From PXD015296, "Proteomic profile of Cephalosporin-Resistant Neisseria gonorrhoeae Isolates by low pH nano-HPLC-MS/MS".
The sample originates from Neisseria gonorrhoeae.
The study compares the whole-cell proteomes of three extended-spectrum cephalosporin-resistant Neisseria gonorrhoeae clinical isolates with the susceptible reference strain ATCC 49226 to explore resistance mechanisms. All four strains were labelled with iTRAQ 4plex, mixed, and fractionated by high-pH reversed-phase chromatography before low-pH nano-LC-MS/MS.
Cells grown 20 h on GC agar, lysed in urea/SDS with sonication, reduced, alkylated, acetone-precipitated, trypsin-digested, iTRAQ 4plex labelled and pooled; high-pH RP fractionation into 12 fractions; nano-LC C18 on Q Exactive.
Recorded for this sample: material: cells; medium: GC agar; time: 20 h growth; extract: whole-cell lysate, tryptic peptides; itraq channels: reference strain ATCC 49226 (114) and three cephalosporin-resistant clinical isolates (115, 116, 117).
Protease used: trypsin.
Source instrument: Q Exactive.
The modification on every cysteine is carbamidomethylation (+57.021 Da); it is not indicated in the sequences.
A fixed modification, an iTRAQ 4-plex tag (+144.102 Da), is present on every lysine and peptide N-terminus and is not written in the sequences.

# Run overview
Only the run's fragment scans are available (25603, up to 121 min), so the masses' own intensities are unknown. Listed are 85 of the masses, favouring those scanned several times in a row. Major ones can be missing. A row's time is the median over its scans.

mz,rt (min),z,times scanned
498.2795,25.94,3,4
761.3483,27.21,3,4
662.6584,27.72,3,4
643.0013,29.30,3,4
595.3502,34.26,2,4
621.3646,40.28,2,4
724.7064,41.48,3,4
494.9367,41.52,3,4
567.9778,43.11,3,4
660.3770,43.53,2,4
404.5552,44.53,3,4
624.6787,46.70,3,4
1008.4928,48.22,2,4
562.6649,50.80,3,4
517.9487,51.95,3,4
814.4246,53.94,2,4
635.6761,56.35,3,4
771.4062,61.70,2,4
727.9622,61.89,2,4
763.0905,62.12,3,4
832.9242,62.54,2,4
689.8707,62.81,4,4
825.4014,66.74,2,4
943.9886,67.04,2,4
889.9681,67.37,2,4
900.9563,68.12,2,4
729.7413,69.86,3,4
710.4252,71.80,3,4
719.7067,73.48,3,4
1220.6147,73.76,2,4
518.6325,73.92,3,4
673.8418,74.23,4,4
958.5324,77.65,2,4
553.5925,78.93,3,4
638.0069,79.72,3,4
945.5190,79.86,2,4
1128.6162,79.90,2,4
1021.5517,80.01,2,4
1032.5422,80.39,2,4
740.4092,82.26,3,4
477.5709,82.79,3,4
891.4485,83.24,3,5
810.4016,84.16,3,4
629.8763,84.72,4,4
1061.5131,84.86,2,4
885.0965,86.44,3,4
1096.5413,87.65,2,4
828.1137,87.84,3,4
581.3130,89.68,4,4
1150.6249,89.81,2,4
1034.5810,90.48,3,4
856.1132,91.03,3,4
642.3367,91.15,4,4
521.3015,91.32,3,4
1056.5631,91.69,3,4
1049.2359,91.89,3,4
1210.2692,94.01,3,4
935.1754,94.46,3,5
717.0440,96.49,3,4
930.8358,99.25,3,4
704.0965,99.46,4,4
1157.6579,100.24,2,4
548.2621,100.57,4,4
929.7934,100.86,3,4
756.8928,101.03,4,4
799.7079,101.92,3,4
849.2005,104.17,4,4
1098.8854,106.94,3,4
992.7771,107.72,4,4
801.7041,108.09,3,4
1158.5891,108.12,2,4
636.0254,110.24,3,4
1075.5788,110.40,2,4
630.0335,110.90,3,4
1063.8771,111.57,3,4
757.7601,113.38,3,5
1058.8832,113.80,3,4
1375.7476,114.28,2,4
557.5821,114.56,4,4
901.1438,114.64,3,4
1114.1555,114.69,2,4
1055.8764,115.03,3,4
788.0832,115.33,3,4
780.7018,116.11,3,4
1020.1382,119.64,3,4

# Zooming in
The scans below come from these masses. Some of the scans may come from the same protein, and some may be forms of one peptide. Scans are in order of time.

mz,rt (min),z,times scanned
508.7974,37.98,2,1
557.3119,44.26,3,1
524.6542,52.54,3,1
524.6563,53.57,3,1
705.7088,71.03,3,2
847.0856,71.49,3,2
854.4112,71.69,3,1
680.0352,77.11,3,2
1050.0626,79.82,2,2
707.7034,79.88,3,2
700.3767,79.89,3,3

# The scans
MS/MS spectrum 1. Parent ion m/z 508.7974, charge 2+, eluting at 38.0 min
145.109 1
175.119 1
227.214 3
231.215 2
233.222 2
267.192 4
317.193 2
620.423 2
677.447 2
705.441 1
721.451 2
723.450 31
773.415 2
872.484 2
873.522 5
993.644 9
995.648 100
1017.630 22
Labelled peaks: 175.12 [y1 +R], 317.19 [y3 +AA], 773.42 [y7], 145.11 [cleaved tag]
Best match: VLEVDAAR
Posterior probability: 90%
Protein: Transcriptional accessory protein Tex (tex, Q51062)

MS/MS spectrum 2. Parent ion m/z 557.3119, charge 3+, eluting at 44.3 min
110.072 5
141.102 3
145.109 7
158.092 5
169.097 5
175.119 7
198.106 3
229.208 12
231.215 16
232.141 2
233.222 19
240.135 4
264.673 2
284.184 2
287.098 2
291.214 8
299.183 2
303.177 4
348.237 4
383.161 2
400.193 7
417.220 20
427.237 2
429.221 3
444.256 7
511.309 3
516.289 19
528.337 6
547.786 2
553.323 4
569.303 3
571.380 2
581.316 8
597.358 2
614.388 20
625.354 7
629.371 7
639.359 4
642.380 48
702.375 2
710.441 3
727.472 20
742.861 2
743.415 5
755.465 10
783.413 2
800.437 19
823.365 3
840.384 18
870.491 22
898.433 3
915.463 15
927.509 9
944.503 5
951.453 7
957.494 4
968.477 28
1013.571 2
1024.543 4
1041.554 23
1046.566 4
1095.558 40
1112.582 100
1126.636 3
Labelled peaks: 175.12 [y1 +R], 232.14 [y2 +G], 303.18 [y3 +A], 417.22 [y4 +N], 516.29 [y5 +V], 629.37 [y6 +L], 743.42 [y7 +N], 800.44 [y8 +G], 915.46 [y9 +N[+0.9840]], 528.34 [b3 +RLN], 264.67 [b3++], 642.38 [b4 +N], 755.47 [b5 +L], 870.49 [b6 +N[+0.9840]], 927.51 [b7 +G], 1041.55 [b8 +N], 158.09 [y1-NH3], 400.19 [y4-NH3], 783.41 [y8-NH3], 898.43 [y9-NH3], 511.31 [b3-NH3], 625.35 [b4-NH3], 427.24 [b6-NH3++], 614.39 [a4], 727.47 [a5], 287.10 [int(N[+0.9840]GN)], 145.11 [cleaved tag]
Best match: RLNNLN[+0.9840]GNLVNAGR
Posterior probability: 99%
Protein: Murein transglycosylase/nitrite reductase transcriptional regulator (mltD, A0AB74E9N6)

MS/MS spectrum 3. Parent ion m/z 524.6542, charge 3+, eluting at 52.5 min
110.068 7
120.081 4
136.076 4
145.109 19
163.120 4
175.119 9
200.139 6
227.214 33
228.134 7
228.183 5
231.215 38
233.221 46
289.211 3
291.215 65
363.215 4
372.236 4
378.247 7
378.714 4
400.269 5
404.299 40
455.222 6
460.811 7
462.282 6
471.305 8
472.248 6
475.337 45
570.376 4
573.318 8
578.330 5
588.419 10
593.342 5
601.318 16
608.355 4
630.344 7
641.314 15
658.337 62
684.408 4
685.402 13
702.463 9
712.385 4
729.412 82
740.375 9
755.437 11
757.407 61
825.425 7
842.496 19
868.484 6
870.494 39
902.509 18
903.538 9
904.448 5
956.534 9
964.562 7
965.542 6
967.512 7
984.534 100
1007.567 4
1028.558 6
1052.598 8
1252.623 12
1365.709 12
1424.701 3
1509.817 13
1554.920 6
Labelled peaks: 291.22 [y1 +K], 404.30 [y2 +L], 475.34 [y3 +A], 588.42 [y4 +I], 702.46 [y5 +N], 601.32 [b4], 658.34 [b5 +G], 757.41 [b6 +V], 870.49 [b7 +L], 984.53 [b8 +N], 641.31 [b5-NH3], 740.38 [b6-NH3], 967.51 [b8-NH3], 630.34 [a5], 729.41 [a6], 842.50 [a7], 956.53 [a8], 200.14 [int(LN-CO)], 228.13 [int(LN)], 145.11 [cleaved tag]
Best match: GRNEGVLNIALK
Posterior probability: 99%
Protein: Transcriptional accessory protein Tex (tex, Q51062)
Further peaks fit a co-eluting peptide: FAVLPAER [z=2] - 175.12 [y1], 363.22 [b2], 462.28 [b3], 472.25 [y4], 684.41 [y6], 755.44 [y7]

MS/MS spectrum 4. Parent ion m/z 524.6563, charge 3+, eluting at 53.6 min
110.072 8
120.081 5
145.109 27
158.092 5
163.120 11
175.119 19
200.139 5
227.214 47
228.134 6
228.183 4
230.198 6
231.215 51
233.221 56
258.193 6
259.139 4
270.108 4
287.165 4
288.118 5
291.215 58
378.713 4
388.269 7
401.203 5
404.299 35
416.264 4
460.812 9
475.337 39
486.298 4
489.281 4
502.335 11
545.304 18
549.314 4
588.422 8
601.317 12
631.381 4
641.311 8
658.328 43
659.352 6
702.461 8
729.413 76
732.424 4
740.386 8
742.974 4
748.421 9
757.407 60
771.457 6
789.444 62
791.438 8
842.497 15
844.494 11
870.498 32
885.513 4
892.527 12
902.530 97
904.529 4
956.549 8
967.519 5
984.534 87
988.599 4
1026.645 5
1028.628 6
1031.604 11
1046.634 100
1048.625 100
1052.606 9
Same precursor as scan 3. The peaks in common include that scan's b6, b7, b8, y1, y2, y3, y4 and y5.
Labelled peaks: 291.22 [y1 +K], 404.30 [y2 +L], 475.34 [y3 +A], 588.42 [y4 +I], 702.46 [y5 +N], 601.32 [b4], 757.41 [b6 +GV], 870.50 [b7 +L], 984.53 [b8 +N], 549.31 [b9++ +I], 641.31 [b5-NH3], 740.39 [b6-NH3], 967.52 [b8-NH3], 729.41 [a6], 842.50 [a7], 145.11 [cleaved tag]
Best match: GRNEGVLNIALK
Posterior probability: 99%
Protein: Transcriptional accessory protein Tex (tex, Q51062)

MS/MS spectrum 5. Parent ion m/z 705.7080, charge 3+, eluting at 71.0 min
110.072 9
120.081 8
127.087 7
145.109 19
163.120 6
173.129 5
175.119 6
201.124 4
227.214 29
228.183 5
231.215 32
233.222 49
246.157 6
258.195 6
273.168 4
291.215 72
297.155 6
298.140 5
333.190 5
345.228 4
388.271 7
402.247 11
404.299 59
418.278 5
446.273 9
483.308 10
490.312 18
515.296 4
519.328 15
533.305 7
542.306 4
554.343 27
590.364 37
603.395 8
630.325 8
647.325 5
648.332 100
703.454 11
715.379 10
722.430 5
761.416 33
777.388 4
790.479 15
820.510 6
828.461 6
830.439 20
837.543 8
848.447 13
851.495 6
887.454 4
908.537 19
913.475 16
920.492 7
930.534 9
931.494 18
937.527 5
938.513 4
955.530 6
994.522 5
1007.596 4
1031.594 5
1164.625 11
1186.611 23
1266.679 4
Labelled peaks: 291.22 [y1 +K], 404.30 [y2 +I], 519.33 [y3 +D], 590.36 [y4 +A], 703.45 [y5 +I], 790.48 [y6 +S], 246.16 [b1 +T], 333.19 [b2 +S], 446.27 [b3 +L], 533.31 [b4 +S], 648.33 [b5 +D], 761.42 [b6 +I], 848.45 [b7 +S], 920.49 [y7-NH3], 930.53 [y8-CH4SO], 515.30 [b4-H2O], 630.33 [b5-H2O], 830.44 [b7-H2O], 931.49 [b8-H2O], 418.28 [a3], 173.13 [int(SL-CO)], 201.12 [int(SL)], 145.11 [cleaved tag]
Best match: TSLSDISTATGM[+15.9949]SIADIK
Posterior probability: 99%
Protein: Murein transglycosylase/nitrite reductase transcriptional regulator (mltD, A0AB74E9N6)

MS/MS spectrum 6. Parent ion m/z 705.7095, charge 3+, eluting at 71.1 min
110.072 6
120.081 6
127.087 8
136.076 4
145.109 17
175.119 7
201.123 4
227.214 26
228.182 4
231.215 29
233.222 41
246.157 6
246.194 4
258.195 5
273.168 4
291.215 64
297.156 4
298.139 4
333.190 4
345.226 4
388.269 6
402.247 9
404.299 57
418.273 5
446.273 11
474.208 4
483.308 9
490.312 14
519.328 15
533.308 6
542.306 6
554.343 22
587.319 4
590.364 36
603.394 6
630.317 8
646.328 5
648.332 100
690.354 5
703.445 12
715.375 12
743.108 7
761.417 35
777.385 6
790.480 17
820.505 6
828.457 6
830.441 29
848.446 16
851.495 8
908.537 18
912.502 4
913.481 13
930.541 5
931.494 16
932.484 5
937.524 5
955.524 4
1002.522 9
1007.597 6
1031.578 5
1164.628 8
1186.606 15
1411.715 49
The same precursor as scan 5 and at about the same time. Shared peaks include that scan's b6, b7, y1, y2, y3, y4, y5 and y6.
Labelled peaks: 291.22 [y1 +K], 404.30 [y2 +I], 519.33 [y3 +D], 590.36 [y4 +A], 703.45 [y5 +I], 790.48 [y6 +S], 937.52 [y7 +M[+15.9949]], 246.16 [b1 +T], 333.19 [b2 +S], 446.27 [b3 +L], 533.31 [b4 +S], 648.33 [b5 +D], 761.42 [b6 +I], 848.45 [b7 +S], 930.54 [y8-CH4SO], 630.32 [b5-H2O], 830.44 [b7-H2O], 931.49 [b8-H2O], 1002.52 [b9-H2O], 201.12 [int(SL)], 145.11 [cleaved tag]
Best match: TSLSDISTATGM[+15.9949]SIADIK
Posterior probability: 99%
Protein: Murein transglycosylase/nitrite reductase transcriptional regulator (mltD, A0AB74E9N6)

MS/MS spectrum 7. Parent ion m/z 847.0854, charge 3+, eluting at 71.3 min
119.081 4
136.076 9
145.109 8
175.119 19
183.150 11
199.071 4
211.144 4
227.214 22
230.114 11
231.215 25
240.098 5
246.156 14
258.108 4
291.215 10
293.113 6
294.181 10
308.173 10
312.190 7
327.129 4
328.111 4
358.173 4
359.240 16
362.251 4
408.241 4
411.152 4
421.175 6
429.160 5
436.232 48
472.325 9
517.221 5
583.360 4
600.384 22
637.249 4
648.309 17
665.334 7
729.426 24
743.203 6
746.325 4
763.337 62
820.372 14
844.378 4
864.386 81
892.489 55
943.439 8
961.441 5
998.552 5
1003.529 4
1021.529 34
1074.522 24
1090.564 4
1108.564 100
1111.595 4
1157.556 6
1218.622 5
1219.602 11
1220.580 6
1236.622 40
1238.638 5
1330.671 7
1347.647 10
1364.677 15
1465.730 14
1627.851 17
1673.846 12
Labelled peaks: 175.12 [y1 +R], 246.16 [y2 +A], 359.24 [y3 +I], 472.33 [y4 +I], 600.38 [y5 +Q], 729.43 [y6 +E], 892.49 [y7 +Y], 1021.53 [y8 +E], 1108.56 [y9 +S], 1236.62 [y10 +Q], 1364.68 [y11 +Q], 1465.73 [y12 +T], 308.17 [b1 +Y], 436.23 [b2 +Q], 648.31 [b4 +PD], 763.34 [b5 +D], 864.39 [b6 +T], 961.44 [b7 +P], 1074.52 [b8 +I], 583.36 [y5-NH3], 1003.53 [y8-H2O], 1218.62 [y10-H2O], 1219.60 [y10-NH3], 1347.65 [y11-NH3], 1157.56 [b9-H2O], 408.24 [a2], 183.15 [int(PI-CO)], 211.14 [int(PI)], 230.11 [int(TQ)], 240.10 [int(EQ-H2O)], 258.11 [int(EQ)], 293.11 [int(EY)], 294.18 [int(TPI-H2O)], 312.19 [int(TPI)], 358.17 [int(TQQ)], 421.18 [int(YEQ)], 429.16 [int(PDDT)], 136.08 [immonium Y], 145.11 [cleaved tag]
Best match: YQPDDTPITQQSEYEQIIAR
Posterior probability: 99%
Protein: Transcriptional accessory protein Tex (tex, Q51062)

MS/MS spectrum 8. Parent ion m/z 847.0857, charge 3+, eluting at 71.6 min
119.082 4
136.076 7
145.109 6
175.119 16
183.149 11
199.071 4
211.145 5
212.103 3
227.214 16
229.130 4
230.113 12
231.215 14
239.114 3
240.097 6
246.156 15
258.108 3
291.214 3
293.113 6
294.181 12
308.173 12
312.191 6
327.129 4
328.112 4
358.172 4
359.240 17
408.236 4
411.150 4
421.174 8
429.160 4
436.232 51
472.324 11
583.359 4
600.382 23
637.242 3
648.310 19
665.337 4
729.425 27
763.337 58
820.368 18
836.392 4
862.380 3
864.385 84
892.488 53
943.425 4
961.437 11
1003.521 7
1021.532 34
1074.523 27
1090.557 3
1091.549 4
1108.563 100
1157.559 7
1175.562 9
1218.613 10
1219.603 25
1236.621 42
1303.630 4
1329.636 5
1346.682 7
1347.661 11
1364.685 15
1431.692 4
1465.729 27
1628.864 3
The same precursor as scan 7 and at about the same time. Shared peaks include that scan's y5, y6, y7, y8, y9, y10, y11 and y12.
Labelled peaks: 175.12 [y1 +R], 246.16 [y2 +A], 359.24 [y3 +I], 472.32 [y4 +I], 600.38 [y5 +Q], 729.43 [y6 +E], 892.49 [y7 +Y], 1021.53 [y8 +E], 1108.56 [y9 +S], 1236.62 [y10 +Q], 1364.69 [y11 +Q], 1465.73 [y12 +T], 308.17 [b1 +Y], 436.23 [b2 +Q], 648.31 [b4 +PD], 763.34 [b5 +D], 864.39 [b6 +T], 961.44 [b7 +P], 1074.52 [b8 +I], 1175.56 [b9 +T], 1303.63 [b10 +Q], 1431.69 [b11 +Q], 229.13 [y2-NH3], 583.36 [y5-NH3], 1003.52 [y8-H2O], 1090.56 [y9-H2O], 1218.61 [y10-H2O], 1219.60 [y10-NH3], 1347.66 [y11-NH3], 943.43 [b7-H2O], 1157.56 [b9-H2O], 408.24 [a2], 836.39 [a6], 183.15 [int(PI-CO)], 211.15 [int(PI)], 212.10 [int(TQ-H2O)], 230.11 [int(TQ)], 240.10 [int(EQ-H2O)], 258.11 [int(EQ)], 293.11 [int(EY)], 294.18 [int(TPI-H2O)], 312.19 [int(TPI)], 328.11 [int(PDD)], 358.17 [int(TQQ)], 421.17 [int(YEQ)], 429.16 [int(PDDT)], 136.08 [immonium Y], 145.11 [cleaved tag]
Best match: YQPDDTPITQQSEYEQIIAR
Posterior probability: 99%
Protein: Transcriptional accessory protein Tex (tex, Q51062)

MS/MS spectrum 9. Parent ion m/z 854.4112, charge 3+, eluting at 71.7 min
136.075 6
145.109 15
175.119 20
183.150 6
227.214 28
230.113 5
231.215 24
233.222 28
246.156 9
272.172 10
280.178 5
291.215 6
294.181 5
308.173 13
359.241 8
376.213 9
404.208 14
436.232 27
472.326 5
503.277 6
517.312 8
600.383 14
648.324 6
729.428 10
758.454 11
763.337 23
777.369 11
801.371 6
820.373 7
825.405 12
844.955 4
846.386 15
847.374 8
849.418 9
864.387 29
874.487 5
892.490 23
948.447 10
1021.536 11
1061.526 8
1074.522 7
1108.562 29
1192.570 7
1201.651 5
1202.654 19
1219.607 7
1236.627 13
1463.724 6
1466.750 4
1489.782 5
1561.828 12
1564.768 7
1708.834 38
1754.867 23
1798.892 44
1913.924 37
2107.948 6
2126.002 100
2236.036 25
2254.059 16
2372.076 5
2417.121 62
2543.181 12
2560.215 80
Labelled peaks: no assignments
Best match: no confident match

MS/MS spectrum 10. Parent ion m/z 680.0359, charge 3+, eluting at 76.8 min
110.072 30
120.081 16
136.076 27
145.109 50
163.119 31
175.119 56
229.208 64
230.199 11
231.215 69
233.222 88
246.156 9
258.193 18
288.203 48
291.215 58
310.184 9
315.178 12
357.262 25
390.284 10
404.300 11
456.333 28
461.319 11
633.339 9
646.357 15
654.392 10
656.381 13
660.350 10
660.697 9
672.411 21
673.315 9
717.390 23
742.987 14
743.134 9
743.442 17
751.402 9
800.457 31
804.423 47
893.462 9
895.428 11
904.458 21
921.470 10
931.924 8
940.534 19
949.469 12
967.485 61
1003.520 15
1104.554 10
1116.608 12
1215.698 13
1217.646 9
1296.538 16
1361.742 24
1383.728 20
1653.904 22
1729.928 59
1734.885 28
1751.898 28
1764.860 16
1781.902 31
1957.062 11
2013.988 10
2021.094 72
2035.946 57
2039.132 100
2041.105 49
Labelled peaks: 175.12 [y1 +R], 246.16 [y2 +A], 646.36 [y6], 717.39 [y7 +A], 804.42 [y8 +S], 967.49 [y9 +Y], 258.19 [b1 +I], 357.26 [b2 +V], 456.33 [b3 +V], 672.41 [b5 +SE], 743.44 [b6 +A], 800.46 [b7 +G], 949.47 [y9-H2O], 654.39 [b5-H2O], 230.20 [a1], 136.08 [immonium Y], 145.11 [cleaved tag]
Best match: IVVSEAGASIYSASELAAR
Posterior probability: 99%
Protein: Transcriptional accessory protein Tex (tex, Q51062)

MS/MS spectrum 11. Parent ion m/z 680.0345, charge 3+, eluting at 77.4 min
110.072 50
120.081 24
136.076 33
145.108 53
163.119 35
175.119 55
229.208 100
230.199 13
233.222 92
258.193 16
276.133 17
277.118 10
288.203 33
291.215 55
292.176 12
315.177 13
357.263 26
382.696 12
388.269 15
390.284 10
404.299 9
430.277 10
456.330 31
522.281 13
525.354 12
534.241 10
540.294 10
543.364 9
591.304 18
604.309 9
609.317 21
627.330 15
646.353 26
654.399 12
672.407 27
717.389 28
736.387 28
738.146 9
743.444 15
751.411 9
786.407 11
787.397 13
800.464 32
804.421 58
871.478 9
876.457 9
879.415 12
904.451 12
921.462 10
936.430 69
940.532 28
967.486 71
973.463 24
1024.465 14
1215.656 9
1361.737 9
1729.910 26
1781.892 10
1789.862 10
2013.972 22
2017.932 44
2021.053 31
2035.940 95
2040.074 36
Same precursor as scan 10. Recurring here: scan 10's b5, b6, b7, y1, y6, y7, y8 and y9.
Labelled peaks: 175.12 [y1 +R], 430.28 [y4 +LAA], 646.35 [y6 +SE], 717.39 [y7 +A], 804.42 [y8 +S], 967.49 [y9 +Y], 258.19 [b1 +I], 357.26 [b2 +V], 456.33 [b3 +V], 543.36 [b4 +S], 672.41 [b5 +E], 743.44 [b6 +A], 800.46 [b7 +G], 786.41 [y8-H2O], 787.40 [y8-NH3], 525.35 [b4-H2O], 654.40 [b5-H2O], 230.20 [a1], 136.08 [immonium Y], 145.11 [cleaved tag]
Best match: IVVSEAGASIYSASELAAR
Posterior probability: 99%
Protein: Transcriptional accessory protein Tex (tex, Q51062)

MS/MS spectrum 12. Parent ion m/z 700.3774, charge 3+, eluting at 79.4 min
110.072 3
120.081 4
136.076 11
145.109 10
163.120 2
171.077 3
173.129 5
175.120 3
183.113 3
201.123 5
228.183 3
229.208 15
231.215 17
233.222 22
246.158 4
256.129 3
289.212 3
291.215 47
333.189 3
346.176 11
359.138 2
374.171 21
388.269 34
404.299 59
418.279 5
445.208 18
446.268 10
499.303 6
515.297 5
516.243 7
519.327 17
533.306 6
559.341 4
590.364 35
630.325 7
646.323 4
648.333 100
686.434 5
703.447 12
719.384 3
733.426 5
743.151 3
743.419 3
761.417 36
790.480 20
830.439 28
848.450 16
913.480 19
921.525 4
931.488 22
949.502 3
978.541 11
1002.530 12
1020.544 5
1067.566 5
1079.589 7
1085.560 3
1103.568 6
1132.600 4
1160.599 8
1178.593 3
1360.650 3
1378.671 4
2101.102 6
Compared with scan 5, the neutral mass is about 15.99 Da lighter. The peaks in common include scan 5's b6, b7, y1, y2, y3, y4, y5 and y6.
Labelled peaks: 291.22 [y1 +K], 404.30 [y2 +I], 519.33 [y3 +D], 590.36 [y4 +A], 703.45 [y5 +I], 790.48 [y6 +S], 921.53 [y7 +M], 978.54 [y8 +G], 1079.59 [y9 +T], 246.16 [b1 +T], 333.19 [b2 +S], 533.31 [b4 +LS], 648.33 [b5 +D], 761.42 [b6 +I], 848.45 [b7 +S], 949.50 [b8 +T], 1020.54 [b9 +A], 1178.59 [b11 +TG], 515.30 [b4-H2O], 630.33 [b5-H2O], 830.44 [b7-H2O], 931.49 [b8-H2O], 1002.53 [b9-H2O], 1103.57 [b10-H2O], 1160.60 [b11-H2O], 1378.67 [b13-H2O], 418.28 [a3], 733.43 [a6], 173.13 [int(SL-CO)], 183.11 [int(SL-H2O)], 201.12 [int(SL)], 145.11 [cleaved tag]
Best match: TSLSDISTATGMSIADIK
Posterior probability: 99%
Protein: Murein transglycosylase/nitrite reductase transcriptional regulator (mltD, A0AB74E9N6)

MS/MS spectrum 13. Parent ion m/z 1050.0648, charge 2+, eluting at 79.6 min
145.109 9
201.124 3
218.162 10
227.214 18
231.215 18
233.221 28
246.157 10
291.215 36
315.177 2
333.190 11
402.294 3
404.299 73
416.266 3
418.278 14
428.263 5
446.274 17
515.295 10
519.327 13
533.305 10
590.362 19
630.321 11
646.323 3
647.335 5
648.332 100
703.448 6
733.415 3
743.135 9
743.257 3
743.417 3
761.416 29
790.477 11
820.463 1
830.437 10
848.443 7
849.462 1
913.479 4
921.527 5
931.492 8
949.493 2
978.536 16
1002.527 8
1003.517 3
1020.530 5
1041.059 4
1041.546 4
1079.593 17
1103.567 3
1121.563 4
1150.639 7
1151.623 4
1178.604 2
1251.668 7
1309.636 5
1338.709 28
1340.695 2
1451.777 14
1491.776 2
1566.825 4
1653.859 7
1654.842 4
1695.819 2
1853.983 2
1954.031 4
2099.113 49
Same neutral mass as scan 12, at another charge and at about the same time. Shared peaks include scan 12's y2, y3, y4, y5, y6, y7, y8 and y9.
Labelled peaks: 291.22 [y1 +K], 404.30 [y2 +I], 519.33 [y3 +D], 590.36 [y4 +A], 703.45 [y5 +I], 790.48 [y6 +S], 921.53 [y7 +M], 978.54 [y8 +G], 1079.59 [y9 +T], 1150.64 [y10 +A], 1251.67 [y11 +T], 1338.71 [y12 +S], 1451.78 [y13 +I], 1566.83 [y14 +D], 1653.86 [y15 +S], 1853.98 [y17 +SL], 246.16 [b1 +T], 333.19 [b2 +S], 446.27 [b3 +L], 533.31 [b4 +S], 648.33 [b5 +D], 761.42 [b6 +I], 848.44 [b7 +S], 949.49 [b8 +T], 1020.53 [b9 +A], 1121.56 [b10 +T], 1178.60 [b11 +G], 1309.64 [b12 +M], 1695.82 [b16], 315.18 [b2-H2O], 428.26 [b3-H2O], 515.30 [b4-H2O], 630.32 [b5-H2O], 743.42 [b6-H2O], 830.44 [b7-H2O], 931.49 [b8-H2O], 1002.53 [b9-H2O], 1103.57 [b10-H2O], 218.16 [a1], 418.28 [a3], 1041.06 [precursor-H2O++], 1041.55 [precursor-NH3++], 2099.11 [precursor], 201.12 [int(SL)], 145.11 [cleaved tag]
Best match: TSLSDISTATGMSIADIK
Posterior probability: 99%
Protein: Murein transglycosylase/nitrite reductase transcriptional regulator (mltD, A0AB74E9N6)

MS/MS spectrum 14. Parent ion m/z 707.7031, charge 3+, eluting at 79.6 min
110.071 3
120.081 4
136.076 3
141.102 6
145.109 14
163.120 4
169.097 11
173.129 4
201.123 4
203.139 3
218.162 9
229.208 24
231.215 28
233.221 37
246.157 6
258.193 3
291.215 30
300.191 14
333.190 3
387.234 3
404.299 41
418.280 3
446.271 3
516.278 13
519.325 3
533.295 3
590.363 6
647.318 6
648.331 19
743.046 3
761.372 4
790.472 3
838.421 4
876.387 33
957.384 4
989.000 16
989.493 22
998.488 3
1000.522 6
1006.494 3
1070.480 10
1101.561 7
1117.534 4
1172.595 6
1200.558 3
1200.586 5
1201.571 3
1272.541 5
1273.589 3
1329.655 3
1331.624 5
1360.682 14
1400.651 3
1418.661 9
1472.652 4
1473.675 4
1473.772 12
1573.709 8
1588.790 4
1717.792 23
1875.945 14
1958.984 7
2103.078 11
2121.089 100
Labelled peaks: no assignments
Best match: no peptide assigned

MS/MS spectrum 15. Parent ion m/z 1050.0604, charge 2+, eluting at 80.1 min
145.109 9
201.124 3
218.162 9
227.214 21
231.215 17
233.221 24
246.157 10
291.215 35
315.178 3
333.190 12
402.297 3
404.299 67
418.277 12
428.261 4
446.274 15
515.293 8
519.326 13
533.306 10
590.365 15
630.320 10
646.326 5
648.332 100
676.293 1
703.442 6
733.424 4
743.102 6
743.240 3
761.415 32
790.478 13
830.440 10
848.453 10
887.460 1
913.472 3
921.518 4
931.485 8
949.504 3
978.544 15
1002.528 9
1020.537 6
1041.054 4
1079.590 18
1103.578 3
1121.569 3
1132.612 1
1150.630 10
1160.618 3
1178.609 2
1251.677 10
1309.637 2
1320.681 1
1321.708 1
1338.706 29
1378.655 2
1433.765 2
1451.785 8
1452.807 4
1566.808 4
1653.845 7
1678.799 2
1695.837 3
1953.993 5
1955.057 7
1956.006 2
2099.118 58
Same neutral mass as scan 12, at another charge. The peaks in common include that scan's y2, y3, y4, y5, y6, y7, y8 and y9.
Labelled peaks: 291.22 [y1 +K], 404.30 [y2 +I], 519.33 [y3 +D], 590.37 [y4 +A], 703.44 [y5 +I], 790.48 [y6 +S], 921.52 [y7 +M], 978.54 [y8 +G], 1079.59 [y9 +T], 1150.63 [y10 +A], 1251.68 [y11 +T], 1338.71 [y12 +S], 1451.79 [y13 +I], 1566.81 [y14 +D], 1653.85 [y15 +S], 246.16 [b1 +T], 333.19 [b2 +S], 446.27 [b3 +L], 533.31 [b4 +S], 648.33 [b5 +D], 761.42 [b6 +I], 848.45 [b7 +S], 949.50 [b8 +T], 1020.54 [b9 +A], 1121.57 [b10 +T], 1178.61 [b11 +G], 1309.64 [b12 +M], 1695.84 [b16], 1132.61 [y10-H2O], 1320.68 [y12-H2O], 1433.77 [y13-H2O], 315.18 [b2-H2O], 428.26 [b3-H2O], 515.29 [b4-H2O], 630.32 [b5-H2O], 830.44 [b7-H2O], 931.49 [b8-H2O], 1002.53 [b9-H2O], 1103.58 [b10-H2O], 1378.66 [b13-H2O], 218.16 [a1], 418.28 [a3], 733.42 [a6], 1041.05 [precursor-H2O++], 2099.12 [precursor], 201.12 [int(SL)], 145.11 [cleaved tag]
Best match: TSLSDISTATGMSIADIK
Posterior probability: 99%
Protein: Murein transglycosylase/nitrite reductase transcriptional regulator (mltD, A0AB74E9N6)

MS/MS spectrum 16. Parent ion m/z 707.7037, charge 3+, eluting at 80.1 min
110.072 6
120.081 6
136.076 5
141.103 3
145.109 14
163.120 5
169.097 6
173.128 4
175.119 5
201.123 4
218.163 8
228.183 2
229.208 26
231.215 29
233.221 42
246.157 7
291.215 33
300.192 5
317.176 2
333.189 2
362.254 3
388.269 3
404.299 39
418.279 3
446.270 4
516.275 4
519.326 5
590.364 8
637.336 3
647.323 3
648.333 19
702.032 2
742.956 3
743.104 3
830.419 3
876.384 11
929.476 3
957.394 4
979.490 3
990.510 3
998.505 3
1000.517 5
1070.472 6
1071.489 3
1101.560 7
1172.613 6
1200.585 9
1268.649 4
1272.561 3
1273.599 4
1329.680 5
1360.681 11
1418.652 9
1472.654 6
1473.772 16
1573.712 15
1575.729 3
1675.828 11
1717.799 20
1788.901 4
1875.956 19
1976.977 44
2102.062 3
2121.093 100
Labelled peaks: no assignments
Best match: unknown

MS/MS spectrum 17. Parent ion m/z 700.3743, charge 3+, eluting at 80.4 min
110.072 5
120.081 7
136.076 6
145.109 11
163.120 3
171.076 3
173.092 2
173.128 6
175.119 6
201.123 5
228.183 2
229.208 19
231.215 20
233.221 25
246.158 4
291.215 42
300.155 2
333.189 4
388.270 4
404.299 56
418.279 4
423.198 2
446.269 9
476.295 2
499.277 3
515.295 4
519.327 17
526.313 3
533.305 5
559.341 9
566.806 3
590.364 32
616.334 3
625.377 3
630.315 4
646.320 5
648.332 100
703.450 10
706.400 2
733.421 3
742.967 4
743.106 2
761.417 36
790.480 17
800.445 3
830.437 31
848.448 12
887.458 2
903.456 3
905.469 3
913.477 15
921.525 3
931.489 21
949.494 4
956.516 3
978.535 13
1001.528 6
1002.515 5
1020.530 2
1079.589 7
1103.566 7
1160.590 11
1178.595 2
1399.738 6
Same neutral mass as scan 15, at another charge and at about the same time. The peaks in common include that scan's y2, y3, y4, y5, y6, y7, y8 and y9.
Labelled peaks: 291.22 [y1 +K], 404.30 [y2 +I], 519.33 [y3 +D], 590.36 [y4 +A], 703.45 [y5 +I], 790.48 [y6 +S], 921.53 [y7 +M], 978.54 [y8 +G], 1079.59 [y9 +T], 246.16 [b1 +T], 333.19 [b2 +S], 446.27 [b3 +L], 533.31 [b4 +S], 648.33 [b5 +D], 761.42 [b6 +I], 848.45 [b7 +S], 949.49 [b8 +T], 1020.53 [b9 +A], 1178.60 [b11 +TG], 566.81 [y10-H2O++], 515.30 [b4-H2O], 630.32 [b5-H2O], 830.44 [b7-H2O], 931.49 [b8-H2O], 1002.52 [b9-H2O], 1103.57 [b10-H2O], 1160.59 [b11-H2O], 418.28 [a3], 733.42 [a6], 173.09 [int(TA)], 173.13 [int(SL-CO)], 201.12 [int(SL)], 300.16 [int(IAD)], 145.11 [cleaved tag]
Best match: TSLSDISTATGMSIADIK
Posterior probability: 99%
Protein: Murein transglycosylase/nitrite reductase transcriptional regulator (mltD, A0AB74E9N6)

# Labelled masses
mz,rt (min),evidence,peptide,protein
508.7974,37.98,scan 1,VLEVDAAR,tex
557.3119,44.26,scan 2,RLNNLN[+0.9840]GNLVNAGR,mltD
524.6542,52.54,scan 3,GRNEGVLNIALK,tex
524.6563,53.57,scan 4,GRNEGVLNIALK,tex
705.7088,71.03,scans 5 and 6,TSLSDISTATGM[+15.9949]SIADIK,mltD
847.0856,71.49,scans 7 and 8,YQPDDTPITQQSEYEQIIAR,tex
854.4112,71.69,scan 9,unassigned,-
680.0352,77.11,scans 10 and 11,IVVSEAGASIYSASELAAR,tex
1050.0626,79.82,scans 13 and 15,TSLSDISTATGMSIADIK,mltD
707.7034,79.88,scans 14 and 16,unassigned,-
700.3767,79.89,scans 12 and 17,TSLSDISTATGMSIADIK,mltD

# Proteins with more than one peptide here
- Scans 1, 3, 4, 7, 8, 10 and 11: 4 peptides of Transcriptional accessory protein Tex (tex, Q51062). These scans cover residues 224-255, 402-420 and 694-701 of its 757 residues.
- Scans 2, 5, 6, 12, 13, 15 and 17: 2 peptides of Murein transglycosylase/nitrite reductase transcriptional regulator (mltD, A0AB74E9N6). These scans cover residues 336-367 of its 658 residues.